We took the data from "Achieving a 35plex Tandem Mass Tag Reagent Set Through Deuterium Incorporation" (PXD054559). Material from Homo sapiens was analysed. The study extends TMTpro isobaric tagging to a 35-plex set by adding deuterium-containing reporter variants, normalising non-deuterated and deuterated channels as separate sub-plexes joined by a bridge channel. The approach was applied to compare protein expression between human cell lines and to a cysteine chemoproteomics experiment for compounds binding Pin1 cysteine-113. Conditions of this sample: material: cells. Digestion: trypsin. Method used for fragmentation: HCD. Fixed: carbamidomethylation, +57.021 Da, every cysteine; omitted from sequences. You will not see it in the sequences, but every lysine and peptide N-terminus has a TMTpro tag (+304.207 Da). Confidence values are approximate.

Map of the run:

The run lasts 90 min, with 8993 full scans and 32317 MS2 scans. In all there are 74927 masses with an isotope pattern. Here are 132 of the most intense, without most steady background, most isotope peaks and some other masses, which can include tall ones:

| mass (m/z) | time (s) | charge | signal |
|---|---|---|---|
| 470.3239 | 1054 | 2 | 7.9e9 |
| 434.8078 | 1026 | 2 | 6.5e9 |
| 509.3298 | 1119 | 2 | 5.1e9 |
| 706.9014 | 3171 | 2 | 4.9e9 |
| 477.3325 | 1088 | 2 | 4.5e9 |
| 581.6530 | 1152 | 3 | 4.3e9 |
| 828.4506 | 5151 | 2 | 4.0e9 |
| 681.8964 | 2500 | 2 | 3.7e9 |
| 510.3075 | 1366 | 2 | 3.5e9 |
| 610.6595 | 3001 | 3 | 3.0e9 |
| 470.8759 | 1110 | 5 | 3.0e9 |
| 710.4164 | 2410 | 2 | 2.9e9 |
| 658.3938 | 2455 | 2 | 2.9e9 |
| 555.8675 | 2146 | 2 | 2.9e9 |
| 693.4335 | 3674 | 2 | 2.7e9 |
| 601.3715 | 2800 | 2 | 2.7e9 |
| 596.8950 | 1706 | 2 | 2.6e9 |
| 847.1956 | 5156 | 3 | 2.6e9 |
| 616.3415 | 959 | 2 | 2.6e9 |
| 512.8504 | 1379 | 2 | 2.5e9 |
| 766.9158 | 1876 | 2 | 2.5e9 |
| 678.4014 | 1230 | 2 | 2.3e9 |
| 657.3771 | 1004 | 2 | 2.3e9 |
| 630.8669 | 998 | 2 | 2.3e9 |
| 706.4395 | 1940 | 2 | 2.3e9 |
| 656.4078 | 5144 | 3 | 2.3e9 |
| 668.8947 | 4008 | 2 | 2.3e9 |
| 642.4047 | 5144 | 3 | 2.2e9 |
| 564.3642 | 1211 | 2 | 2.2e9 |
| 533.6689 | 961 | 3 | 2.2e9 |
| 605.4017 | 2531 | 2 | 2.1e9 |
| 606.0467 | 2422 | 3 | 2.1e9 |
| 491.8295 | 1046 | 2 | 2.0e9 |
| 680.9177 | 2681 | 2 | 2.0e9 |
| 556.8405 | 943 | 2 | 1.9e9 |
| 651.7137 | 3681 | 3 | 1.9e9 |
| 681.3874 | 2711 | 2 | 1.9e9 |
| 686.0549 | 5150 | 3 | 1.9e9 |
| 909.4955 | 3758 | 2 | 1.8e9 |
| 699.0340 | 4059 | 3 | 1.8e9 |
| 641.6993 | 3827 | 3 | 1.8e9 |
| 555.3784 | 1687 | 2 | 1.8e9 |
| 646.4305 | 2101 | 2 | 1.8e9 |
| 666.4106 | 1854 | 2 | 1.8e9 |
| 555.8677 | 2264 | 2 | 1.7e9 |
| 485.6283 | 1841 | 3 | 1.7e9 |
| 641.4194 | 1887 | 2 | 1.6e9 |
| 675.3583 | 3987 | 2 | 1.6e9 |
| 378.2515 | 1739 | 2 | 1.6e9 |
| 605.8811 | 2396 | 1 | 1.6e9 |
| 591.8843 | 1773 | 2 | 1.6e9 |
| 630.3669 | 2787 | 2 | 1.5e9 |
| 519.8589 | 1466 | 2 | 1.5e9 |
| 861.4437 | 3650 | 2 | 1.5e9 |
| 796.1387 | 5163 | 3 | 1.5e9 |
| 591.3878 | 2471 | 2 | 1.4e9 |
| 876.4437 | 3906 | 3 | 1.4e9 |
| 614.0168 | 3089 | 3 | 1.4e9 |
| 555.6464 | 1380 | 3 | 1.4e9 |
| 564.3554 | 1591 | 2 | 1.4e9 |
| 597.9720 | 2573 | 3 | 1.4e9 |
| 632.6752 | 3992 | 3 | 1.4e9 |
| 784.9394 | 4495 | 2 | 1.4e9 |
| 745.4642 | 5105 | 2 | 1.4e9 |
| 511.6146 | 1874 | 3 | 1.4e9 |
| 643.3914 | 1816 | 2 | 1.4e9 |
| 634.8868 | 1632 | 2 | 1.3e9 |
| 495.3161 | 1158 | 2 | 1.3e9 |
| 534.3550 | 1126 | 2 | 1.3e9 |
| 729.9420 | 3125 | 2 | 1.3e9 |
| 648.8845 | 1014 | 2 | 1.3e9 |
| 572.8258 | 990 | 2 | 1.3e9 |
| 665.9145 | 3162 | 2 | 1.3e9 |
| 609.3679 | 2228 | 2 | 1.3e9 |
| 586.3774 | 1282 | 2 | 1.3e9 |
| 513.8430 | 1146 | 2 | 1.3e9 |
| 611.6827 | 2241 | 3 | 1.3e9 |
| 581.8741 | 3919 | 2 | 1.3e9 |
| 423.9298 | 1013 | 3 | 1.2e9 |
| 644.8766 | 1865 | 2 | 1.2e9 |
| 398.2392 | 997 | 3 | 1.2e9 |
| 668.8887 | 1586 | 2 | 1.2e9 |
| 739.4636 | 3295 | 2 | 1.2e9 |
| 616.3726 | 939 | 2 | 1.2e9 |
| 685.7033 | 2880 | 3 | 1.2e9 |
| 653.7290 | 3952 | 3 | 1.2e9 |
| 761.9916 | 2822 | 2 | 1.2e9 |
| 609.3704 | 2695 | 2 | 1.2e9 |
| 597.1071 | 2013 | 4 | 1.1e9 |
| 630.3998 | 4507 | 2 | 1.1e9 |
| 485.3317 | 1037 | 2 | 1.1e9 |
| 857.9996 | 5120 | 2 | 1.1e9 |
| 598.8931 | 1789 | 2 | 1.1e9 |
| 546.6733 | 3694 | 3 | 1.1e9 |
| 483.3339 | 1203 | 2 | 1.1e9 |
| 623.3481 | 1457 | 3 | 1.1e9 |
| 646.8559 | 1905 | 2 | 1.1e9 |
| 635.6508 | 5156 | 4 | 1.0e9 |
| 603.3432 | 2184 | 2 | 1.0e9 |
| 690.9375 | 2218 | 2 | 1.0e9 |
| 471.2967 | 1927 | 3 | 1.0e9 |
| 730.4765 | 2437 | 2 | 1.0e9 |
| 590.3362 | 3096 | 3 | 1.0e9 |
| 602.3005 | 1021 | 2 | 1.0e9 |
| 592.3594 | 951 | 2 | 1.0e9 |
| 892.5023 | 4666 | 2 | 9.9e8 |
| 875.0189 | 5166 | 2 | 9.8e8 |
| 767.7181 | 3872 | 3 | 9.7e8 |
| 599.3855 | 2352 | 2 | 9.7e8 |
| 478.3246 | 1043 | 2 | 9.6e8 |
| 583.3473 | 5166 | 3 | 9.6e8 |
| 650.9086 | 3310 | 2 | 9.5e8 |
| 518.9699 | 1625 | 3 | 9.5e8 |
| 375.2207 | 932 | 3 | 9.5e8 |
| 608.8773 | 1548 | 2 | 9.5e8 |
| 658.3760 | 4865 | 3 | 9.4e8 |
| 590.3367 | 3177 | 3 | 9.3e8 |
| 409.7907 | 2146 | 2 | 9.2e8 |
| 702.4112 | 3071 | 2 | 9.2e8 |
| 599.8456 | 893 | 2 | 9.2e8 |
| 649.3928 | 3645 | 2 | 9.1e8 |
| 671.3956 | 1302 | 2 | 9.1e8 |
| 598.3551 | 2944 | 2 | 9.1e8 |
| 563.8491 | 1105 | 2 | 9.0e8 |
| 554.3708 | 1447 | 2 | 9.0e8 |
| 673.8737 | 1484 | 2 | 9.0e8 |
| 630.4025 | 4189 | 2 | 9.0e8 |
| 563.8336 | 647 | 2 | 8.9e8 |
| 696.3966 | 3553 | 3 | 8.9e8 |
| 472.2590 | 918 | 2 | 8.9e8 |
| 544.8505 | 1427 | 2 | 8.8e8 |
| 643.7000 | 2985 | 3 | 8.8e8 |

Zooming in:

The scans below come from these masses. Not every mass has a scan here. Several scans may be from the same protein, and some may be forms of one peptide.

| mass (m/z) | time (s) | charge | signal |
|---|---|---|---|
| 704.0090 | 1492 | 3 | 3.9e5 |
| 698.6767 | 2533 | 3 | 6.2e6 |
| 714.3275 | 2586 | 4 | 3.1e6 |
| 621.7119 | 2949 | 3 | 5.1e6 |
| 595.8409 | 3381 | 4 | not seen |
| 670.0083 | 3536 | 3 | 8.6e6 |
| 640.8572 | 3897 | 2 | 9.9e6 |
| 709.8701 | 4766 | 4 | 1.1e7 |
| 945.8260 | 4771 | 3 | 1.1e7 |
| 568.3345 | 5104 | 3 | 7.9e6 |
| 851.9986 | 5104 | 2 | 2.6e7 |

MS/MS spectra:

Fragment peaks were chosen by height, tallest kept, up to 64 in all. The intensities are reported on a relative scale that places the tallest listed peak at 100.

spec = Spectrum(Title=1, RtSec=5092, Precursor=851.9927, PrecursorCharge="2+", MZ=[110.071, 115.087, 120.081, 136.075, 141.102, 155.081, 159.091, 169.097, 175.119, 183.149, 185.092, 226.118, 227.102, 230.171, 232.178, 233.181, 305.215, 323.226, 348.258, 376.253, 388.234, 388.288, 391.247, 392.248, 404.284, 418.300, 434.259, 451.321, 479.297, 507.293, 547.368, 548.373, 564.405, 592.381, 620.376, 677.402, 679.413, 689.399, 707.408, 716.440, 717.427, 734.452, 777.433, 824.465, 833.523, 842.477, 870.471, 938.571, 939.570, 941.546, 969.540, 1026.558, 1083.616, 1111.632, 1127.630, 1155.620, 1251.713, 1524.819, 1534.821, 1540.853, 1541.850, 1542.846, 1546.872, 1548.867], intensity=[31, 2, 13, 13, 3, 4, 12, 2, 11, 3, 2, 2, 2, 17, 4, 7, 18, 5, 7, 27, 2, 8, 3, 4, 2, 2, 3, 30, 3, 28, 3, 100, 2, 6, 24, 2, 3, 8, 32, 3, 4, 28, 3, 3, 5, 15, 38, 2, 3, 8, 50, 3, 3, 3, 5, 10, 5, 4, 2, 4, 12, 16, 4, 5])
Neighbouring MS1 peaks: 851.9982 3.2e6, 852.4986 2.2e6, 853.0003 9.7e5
Assignments: Imm-Y 136.075; Imm-W 159.091; whole tag 305.215; a1 348.258; b1 376.253; y1 451.321; a2 479.297; b2 507.293; y2 548.373; a3 592.381; b3 620.376; a4 679.413; b4-H2O 689.399; b4 707.408; y3-H2O 716.440; y3-NH3 717.427; y3 734.452; y4 833.523; a5 842.477; b5 870.471; a6 941.546; b6 969.540; y6 1083.616; a7 1127.630; b7 1155.620
Interpretation: AMLSYVWPK
How sure: 0.99
Protein: Iron-sulfur clusters transporter ABCB7, mitochondrial (ABCB7, O75027)

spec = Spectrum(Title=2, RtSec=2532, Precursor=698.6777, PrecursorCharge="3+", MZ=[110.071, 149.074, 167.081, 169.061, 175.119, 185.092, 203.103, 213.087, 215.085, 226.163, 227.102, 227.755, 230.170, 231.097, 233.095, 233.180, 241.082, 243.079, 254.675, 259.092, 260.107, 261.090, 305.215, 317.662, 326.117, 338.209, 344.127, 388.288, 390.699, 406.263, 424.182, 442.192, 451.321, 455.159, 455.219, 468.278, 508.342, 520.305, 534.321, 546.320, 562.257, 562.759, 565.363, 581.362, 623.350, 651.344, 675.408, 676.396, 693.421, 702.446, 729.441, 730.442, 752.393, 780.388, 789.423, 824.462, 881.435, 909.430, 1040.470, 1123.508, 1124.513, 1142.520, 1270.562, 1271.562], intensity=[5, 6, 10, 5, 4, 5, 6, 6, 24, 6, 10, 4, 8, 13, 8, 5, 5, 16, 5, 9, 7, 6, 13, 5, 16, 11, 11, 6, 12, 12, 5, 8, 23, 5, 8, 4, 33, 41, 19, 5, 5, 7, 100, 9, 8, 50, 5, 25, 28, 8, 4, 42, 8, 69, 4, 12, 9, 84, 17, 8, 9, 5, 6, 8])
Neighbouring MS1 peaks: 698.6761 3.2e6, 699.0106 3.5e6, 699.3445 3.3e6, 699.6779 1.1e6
Assignments: int TE-CO 203.103; int TE-H2O 213.087; int MT-H2O 215.085; y1^2 226.163; int TE 231.097; int MT 233.095; int EE-H2O 241.082; int ME-H2O 243.079; y2^2 254.675; int EE 259.092; int MQ 260.107; int ME 261.090; whole tag 305.215; b1 406.263; y1 451.321; y2 508.342; b2 520.305; y3 565.363; a3 623.350; b3 651.344; y4-H2O 675.408; y4-NH3 676.396; y4 693.421; a4 752.393; b4 780.388; y5 824.462; a5 881.435; b5 909.430; b6 1040.470; b7-H2O 1123.508; b7-H2O+i 1124.513; b8 1270.562; b8+i 1271.562
Interpretation: TNMEEMTEMQGGK
How sure: 0.99
Protein: Protein ECT2 (ECT2, Q9H8V3)

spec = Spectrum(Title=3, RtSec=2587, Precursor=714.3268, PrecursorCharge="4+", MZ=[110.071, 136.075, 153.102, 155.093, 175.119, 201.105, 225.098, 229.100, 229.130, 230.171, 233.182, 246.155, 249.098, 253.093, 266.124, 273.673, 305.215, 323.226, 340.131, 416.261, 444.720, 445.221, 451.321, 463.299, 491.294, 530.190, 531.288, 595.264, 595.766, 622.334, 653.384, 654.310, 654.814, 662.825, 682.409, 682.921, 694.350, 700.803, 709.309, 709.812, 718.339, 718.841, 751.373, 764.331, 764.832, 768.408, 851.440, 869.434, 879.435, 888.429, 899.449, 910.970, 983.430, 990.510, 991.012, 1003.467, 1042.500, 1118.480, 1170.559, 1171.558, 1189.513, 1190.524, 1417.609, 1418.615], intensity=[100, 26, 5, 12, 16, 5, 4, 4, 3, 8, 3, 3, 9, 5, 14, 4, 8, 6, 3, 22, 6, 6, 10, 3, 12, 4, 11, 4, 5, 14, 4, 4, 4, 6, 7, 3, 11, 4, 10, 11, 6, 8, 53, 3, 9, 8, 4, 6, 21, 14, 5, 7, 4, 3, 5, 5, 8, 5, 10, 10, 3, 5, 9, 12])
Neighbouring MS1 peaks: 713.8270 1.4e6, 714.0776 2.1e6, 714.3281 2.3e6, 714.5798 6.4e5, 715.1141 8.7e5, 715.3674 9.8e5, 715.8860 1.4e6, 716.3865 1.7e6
Assignments: Imm-H 110.071; Imm-Y 136.075; y1 175.119; int PM-CO 201.105; int DH-CO 225.098; int PM 229.100; y2-NH3 229.130; y2 246.155; int DH 253.093; int QH 266.124; whole tag 305.215; y4 416.261; y8^2 444.720; y8^2+i 445.221; a1 463.299; b1 491.294; int PMADD 530.190; y5 531.288; y11^2 595.264; y11^2+i 595.766; b2 622.334; b7^2 654.310; b7^2+i 654.814; y6 694.350; y13-NH3^2 700.803; y13^2 709.309; y13^2+i 709.812; b8^2 718.339; b8^2+i 718.841; b3 751.373; y14-H2O^2 764.331; y14-NH3^2 764.832; a4 851.440; b4 879.435; y8 888.429; y9 1003.467; b5 1042.500; y10 1118.480; b6 1170.559; b6+i 1171.558; y11 1189.513; y11+i 1190.524; y13 1417.609; y13+i 1418.615
Interpretation: WMEQYQHQPMADDHGYDAVAR at M+2
How sure: 0.98
Protein: Zinc fingers and homeoboxes protein 2 (ZHX2, Q9Y6X8)

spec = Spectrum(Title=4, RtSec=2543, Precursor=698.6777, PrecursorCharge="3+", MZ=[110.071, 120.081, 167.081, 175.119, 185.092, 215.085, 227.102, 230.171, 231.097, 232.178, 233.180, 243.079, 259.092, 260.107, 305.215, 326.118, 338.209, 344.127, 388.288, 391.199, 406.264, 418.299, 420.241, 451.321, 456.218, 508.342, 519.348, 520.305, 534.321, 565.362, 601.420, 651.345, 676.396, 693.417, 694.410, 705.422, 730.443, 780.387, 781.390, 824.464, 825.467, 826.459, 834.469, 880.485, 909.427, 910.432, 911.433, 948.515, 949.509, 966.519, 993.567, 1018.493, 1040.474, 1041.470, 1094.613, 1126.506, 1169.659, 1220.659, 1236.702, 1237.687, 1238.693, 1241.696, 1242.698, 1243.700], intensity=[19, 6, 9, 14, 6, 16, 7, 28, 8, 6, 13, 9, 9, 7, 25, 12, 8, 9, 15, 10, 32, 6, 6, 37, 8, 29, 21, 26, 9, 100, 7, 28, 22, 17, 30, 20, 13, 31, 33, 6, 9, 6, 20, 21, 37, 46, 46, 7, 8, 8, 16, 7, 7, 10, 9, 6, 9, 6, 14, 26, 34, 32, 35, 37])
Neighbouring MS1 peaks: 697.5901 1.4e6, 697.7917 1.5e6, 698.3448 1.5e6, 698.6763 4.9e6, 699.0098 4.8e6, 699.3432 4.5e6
The same precursor as scan 2 and at about the same time. The peaks in common include that scan's b4, b5, b6, y1, y2, y3, y4 and y5.
Assignments: whole tag 305.215; b1 406.264; y1 451.321; y2 508.342; b2 520.305; y3 565.362; b3 651.345; y4-NH3 676.396; y4 693.417; b4 780.387; y5 824.464; b5 909.427; b6 1040.474
Interpretation: TNMEEMTEMQGGK
How sure: 0.99
Protein: Protein ECT2 (ECT2, Q9H8V3)

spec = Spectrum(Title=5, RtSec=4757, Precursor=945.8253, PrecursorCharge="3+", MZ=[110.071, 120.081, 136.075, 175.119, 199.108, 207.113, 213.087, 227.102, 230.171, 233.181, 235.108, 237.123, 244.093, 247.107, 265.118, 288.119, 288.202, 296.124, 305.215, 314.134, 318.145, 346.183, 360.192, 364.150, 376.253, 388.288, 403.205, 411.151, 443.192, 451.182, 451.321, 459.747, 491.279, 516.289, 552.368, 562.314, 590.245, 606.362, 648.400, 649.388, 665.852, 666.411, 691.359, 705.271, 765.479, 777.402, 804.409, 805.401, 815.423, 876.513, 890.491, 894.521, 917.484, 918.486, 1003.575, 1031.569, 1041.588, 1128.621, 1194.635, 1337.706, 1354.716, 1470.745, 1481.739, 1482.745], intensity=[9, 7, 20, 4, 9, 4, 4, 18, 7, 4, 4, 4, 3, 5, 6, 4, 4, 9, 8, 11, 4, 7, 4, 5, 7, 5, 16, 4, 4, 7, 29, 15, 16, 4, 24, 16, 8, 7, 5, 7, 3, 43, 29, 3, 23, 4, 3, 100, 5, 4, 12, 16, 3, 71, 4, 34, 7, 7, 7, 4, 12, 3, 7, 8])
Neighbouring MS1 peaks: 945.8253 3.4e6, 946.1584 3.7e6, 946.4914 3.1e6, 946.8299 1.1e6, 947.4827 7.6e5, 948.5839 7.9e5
Assignments: Imm-F 120.081; Imm-Y 136.075; int PE-CO 199.108; int SF-CO 207.113; int DP 213.087; int PE 227.102; int SF 235.108; int YT-CO 237.123; int EN 244.093; int YT-H2O 247.107; int YT 265.118; int TAD 288.119; int PES-H2O 296.124; whole tag 305.215; int PES 314.134; int ESF 364.150; b1 376.253; int YTAD 451.182; y1 451.321; b2 491.279; y2 552.368; b3 562.314; int PESFE 590.245; y3-H2O 648.400; y3-NH3 649.388; y3 666.411; b4 691.359; y4 765.479; a5 777.402; b5 805.401; y5-H2O 876.513; a6 890.491; y5 894.521; b6 918.486; a7 1003.575; b7 1031.569; y6 1041.588; y7 1128.621; b8 1194.635; y9 1354.716; b11 1481.739; b11+i 1482.745
Interpretation: ADAENLIYTADPESFEVNTK
How sure: 0.99
Protein: Protein ECT2 (ECT2, Q9H8V3)

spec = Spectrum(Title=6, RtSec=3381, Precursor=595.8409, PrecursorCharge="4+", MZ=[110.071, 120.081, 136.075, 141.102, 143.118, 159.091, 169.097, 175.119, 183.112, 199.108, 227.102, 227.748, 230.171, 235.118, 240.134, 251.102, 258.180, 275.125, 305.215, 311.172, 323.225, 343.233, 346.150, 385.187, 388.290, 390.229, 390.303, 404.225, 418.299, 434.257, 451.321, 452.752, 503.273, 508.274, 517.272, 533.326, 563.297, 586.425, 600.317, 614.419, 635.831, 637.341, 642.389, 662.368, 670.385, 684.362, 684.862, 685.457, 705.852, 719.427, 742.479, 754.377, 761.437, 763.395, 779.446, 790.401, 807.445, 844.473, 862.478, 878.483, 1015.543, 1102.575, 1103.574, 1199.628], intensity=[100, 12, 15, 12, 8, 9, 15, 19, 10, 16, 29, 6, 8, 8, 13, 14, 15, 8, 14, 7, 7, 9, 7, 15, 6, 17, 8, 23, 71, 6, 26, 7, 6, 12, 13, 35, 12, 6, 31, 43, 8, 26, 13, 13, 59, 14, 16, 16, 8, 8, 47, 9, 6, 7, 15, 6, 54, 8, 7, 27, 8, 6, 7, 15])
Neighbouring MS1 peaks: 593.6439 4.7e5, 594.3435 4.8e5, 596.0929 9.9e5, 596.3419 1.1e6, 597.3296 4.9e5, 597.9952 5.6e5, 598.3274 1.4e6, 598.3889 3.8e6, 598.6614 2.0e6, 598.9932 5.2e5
Assignments: Imm-H 110.071; int AP-CO 141.102; int AP 169.097; y1 175.119; int APA 240.134; whole tag 305.215; a1 390.303; y7^2 404.225; b1 418.299; y9^2 508.274; int PSHAGL 563.297; a3 586.425; y11^2 600.317; b3 614.419; y12^2 635.831; y5 637.341; y13^2 684.362; y13^2+i 684.862; b4 685.457; b5 742.479; y15^2 763.395; y7 807.445; y8 878.483; y9 1015.543; y10 1102.575; y10+i 1103.574; y11 1199.628
Interpretation: LPVAGLSAPAPSHAGLPVHER
How sure: 0.99
Protein: Cardiotrophin-1 (CTF1, Q16619)

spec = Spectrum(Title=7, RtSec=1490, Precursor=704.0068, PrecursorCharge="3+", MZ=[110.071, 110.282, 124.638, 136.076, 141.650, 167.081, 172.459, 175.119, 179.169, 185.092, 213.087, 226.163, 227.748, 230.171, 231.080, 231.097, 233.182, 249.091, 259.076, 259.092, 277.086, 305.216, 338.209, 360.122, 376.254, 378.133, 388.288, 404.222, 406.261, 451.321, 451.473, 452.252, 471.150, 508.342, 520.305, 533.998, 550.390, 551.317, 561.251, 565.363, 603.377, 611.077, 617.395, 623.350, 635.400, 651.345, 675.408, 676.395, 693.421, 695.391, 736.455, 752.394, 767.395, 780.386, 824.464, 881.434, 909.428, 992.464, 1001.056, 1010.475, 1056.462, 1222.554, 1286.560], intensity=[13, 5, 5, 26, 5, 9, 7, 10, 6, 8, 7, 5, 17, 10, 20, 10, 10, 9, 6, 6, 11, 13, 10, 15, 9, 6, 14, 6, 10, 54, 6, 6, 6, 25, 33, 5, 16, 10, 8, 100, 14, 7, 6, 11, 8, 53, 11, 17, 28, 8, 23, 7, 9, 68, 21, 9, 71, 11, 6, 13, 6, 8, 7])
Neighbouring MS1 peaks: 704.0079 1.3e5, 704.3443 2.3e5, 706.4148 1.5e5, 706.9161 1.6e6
Compared with scan 2, the neutral mass is about 15.99 Da heavier. The peaks in common include that scan's b4, b5, y1, y1^2, y2, y3, y4 and y5. Shifted by that mass: scan 2's b6 to 1056.462, b8 to 1286.560.
Assignments: int TE-H2O 213.087; y1^2 226.163; int M[Oxidation]T-H2O 231.080; int TE 231.097; int M[Oxidation]T 249.091; int EM[Oxidation]-H2O 259.076; int EE 259.092; int EM[Oxidation] 277.086; whole tag 305.216; int EM[Oxidation]T-H2O 360.122; int EM[Oxidation]T 378.133; y5-NH3^2 404.222; b1 406.261; y1 451.321; y2 508.342; b2 520.305; y3 565.363; a3 623.350; b3 651.345; y4-H2O 675.408; y4-NH3 676.395; y4 693.421; a4 752.394; b4 780.386; y5 824.464; a5 881.434; b5 909.428; b6-CH4SO 992.464; b6 1056.462; b8-CH4SO 1222.554; b8 1286.560
Interpretation: TNMEEM[Oxidation]TEMQGGK
How sure: 0.99
Protein: Protein ECT2 (ECT2, Q9H8V3)

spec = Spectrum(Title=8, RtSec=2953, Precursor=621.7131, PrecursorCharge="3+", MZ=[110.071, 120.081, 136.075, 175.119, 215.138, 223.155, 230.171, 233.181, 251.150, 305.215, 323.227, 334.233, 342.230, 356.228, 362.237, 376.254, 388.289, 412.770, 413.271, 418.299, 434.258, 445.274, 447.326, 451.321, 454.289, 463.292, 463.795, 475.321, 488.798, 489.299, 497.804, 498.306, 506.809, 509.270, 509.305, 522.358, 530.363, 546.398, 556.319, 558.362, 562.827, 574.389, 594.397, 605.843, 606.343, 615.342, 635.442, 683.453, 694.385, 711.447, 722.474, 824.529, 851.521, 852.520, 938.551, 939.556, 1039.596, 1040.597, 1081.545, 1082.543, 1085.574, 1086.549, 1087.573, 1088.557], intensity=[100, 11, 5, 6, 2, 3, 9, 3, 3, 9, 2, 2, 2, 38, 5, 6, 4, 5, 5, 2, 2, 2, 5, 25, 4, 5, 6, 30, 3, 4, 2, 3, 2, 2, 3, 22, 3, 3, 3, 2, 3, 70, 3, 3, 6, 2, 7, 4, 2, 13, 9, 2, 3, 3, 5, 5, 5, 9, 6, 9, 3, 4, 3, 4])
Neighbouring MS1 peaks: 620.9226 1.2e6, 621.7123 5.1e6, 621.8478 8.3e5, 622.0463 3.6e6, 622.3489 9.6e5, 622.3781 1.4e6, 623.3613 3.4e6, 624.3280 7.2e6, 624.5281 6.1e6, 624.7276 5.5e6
Assignments: Imm-H 110.071; int IT 215.138; int HI-CO 223.155; int HI 251.150; whole tag 305.215; b4^2 356.228; b1 362.237; b5^2 412.770; b5^2+i 413.271; a2 447.326; y1 451.321; b6-H2O^2 454.289; b6^2 463.292; b6^2+i 463.795; b2 475.321; b7-H2O^2 497.804; b7-H2O^2+i 498.306; b7^2 506.809; y2 522.358; a3 546.398; b3 574.389; b9-H2O^2 605.843; y3 635.442; a4 683.453; b4 711.447; y4 722.474; b5 824.529; y5 851.521; y6 938.551; y6+i 939.556; y7 1039.596
Interpretation: GIVHITSESLAK
How sure: 0.99
Protein: Zinc fingers and homeoboxes protein 2 (ZHX2, Q9Y6X8)

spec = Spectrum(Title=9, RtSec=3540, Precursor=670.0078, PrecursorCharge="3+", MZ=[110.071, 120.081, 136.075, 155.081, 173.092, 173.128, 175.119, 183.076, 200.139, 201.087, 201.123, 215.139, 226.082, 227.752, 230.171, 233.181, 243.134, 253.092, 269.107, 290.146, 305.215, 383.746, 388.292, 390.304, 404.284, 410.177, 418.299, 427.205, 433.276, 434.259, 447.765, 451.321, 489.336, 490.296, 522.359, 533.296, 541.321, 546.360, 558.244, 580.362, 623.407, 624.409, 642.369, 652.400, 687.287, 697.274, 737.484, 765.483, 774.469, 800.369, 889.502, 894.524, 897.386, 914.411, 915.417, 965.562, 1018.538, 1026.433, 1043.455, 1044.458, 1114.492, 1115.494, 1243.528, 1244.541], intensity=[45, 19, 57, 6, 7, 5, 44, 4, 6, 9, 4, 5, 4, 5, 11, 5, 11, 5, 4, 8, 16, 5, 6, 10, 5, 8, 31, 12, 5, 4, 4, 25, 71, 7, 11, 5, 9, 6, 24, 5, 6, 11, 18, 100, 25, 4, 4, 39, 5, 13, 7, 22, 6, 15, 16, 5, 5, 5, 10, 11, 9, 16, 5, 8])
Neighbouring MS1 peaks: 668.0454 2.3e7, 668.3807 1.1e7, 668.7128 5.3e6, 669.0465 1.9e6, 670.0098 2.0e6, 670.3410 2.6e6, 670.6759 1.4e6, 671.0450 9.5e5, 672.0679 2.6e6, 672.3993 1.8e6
Assignments: Imm-H 110.071; Imm-Y 136.075; int EA-CO 173.092; y1 175.119; int EA-H2O 183.076; int EA 201.087; int LE-CO 215.139; int LE 243.134; int HD 253.092; int MH 269.107; y2 290.146; whole tag 305.215; a1 390.304; y3-NH3 410.177; b1 418.299; y3 427.205; b2 489.336; y4 558.244; a3 624.409; b3 652.400; y5 687.287; a4 737.484; b4 765.483; y6 800.369; b5 894.524; y7-NH3 897.386; y7 914.411; y7+i 915.417; b6 965.562; y8-NH3 1026.433; y8 1043.455; y8+i 1044.458; y9 1114.492; y10 1243.528
Interpretation: IAYLEAENLEMHDR
How sure: 0.99
Protein: Tuftelin (TUFT1, Q9NNX1)

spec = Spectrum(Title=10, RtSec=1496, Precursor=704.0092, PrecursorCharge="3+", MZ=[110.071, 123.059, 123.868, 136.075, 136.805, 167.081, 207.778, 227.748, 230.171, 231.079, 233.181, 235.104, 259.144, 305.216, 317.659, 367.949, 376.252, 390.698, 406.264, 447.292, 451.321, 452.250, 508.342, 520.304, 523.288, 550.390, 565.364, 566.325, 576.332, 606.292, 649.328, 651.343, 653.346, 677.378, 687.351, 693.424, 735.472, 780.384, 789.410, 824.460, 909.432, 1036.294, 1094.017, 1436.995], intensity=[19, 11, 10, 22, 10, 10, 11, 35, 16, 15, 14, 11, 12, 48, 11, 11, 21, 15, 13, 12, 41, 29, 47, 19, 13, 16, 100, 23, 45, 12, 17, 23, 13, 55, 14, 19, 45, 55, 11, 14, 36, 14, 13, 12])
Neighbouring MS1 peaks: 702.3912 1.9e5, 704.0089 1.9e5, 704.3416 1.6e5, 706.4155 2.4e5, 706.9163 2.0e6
The same precursor as scan 7 and at about the same time. The peaks in common include that scan's b3, b4, b5, y1, y2, y3, y4 and y5.
Assignments: whole tag 305.216; b1 406.264; y1 451.321; y2 508.342; b2 520.304; y3 565.364; b3 651.343; y4 693.424; b4 780.384; y5 824.460; b5 909.432
Interpretation: TNMEEM[Oxidation]TEMQGGK
How sure: 0.95
Protein: Protein ECT2 (ECT2, Q9H8V3)

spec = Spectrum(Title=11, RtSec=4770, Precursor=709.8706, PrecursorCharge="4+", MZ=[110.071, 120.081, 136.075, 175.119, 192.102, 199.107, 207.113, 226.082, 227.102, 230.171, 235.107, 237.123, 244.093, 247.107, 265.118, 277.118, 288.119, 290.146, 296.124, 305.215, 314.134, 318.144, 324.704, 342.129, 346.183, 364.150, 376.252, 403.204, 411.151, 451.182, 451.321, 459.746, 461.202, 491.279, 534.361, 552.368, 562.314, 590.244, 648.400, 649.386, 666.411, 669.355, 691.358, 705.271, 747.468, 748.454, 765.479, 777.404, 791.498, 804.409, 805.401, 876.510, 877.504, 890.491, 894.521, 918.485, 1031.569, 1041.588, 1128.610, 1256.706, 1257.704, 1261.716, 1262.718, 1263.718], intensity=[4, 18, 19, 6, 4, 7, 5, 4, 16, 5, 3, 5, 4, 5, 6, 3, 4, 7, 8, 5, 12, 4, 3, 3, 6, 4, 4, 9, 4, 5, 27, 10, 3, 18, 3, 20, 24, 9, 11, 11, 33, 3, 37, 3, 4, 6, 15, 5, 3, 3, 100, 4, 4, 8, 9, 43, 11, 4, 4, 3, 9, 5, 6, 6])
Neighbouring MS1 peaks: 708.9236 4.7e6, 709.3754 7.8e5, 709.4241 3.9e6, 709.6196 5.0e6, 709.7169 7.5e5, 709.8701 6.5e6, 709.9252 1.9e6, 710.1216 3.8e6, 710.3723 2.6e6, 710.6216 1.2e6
Assignments: Imm-F 120.081; Imm-Y 136.075; int PE-CO 199.107; int SF-CO 207.113; int EN-H2O 226.082; int PE 227.102; int SF 235.107; int YT-CO 237.123; int EN 244.093; int YT-H2O 247.107; int YT 265.118; int FE 277.118; int TAD 288.119; int PES-H2O 296.124; whole tag 305.215; int PES 314.134; y3-H2O^2 324.704; int DPE 342.129; int ESF 364.150; b1 376.252; int YTAD 451.182; y1 451.321; int PESF 461.202; b2 491.279; y2-H2O 534.361; y2 552.368; b3 562.314; int PESFE 590.244; y3-H2O 648.400; y3-NH3 649.386; y3 666.411; y9-NH3^2 669.355; b4 691.358; y4-H2O 747.468; y4-NH3 748.454; y4 765.479; a5 777.404; b5 805.401; y5-H2O 876.510; a6 890.491; y5 894.521; b6 918.485; b7 1031.569; y6 1041.588
Interpretation: ADAENLIYTADPESFEVNTK at M+1
How sure: 0.99
Protein: Protein ECT2 (ECT2, Q9H8V3)

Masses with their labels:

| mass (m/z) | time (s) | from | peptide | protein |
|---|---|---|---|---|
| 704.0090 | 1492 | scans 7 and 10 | TNMEEM[Oxidation]TEMQGGK | ECT2 |
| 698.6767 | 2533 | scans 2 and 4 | TNMEEMTEMQGGK | ECT2 |
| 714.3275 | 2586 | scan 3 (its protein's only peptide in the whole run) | WMEQYQHQPMADDHGYDAVAR at M+2 | ZHX2 (rests on one peptide) |
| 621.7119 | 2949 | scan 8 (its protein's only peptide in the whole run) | GIVHITSESLAK | ZHX2 (rests on one peptide) |
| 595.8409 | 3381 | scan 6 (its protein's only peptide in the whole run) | LPVAGLSAPAPSHAGLPVHER | CTF1 (rests on one peptide) |
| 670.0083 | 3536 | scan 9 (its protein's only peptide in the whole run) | IAYLEAENLEMHDR | TUFT1 (rests on one peptide) |
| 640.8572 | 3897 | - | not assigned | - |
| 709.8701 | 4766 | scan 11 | ADAENLIYTADPESFEVNTK at M+1 | ECT2 |
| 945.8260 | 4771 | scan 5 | ADAENLIYTADPESFEVNTK | ECT2 |
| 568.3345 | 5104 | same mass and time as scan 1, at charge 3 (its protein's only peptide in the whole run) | AMLSYVWPK | ABCB7 (rests on one peptide) |
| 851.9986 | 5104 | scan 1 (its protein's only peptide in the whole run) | AMLSYVWPK | ABCB7 (rests on one peptide) |

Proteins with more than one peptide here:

- Scans 2, 4, 5, 7, 10 and 11: 2 peptides of Protein ECT2 (ECT2, Q9H8V3). These scans cover residues 287-299 and 798-817 of its 914 residues.
- Scans 3 and 8: 2 peptides of Zinc fingers and homeoboxes protein 2 (ZHX2, Q9Y6X8). These scans cover residues 497-508 and 690-710 of its 837 residues.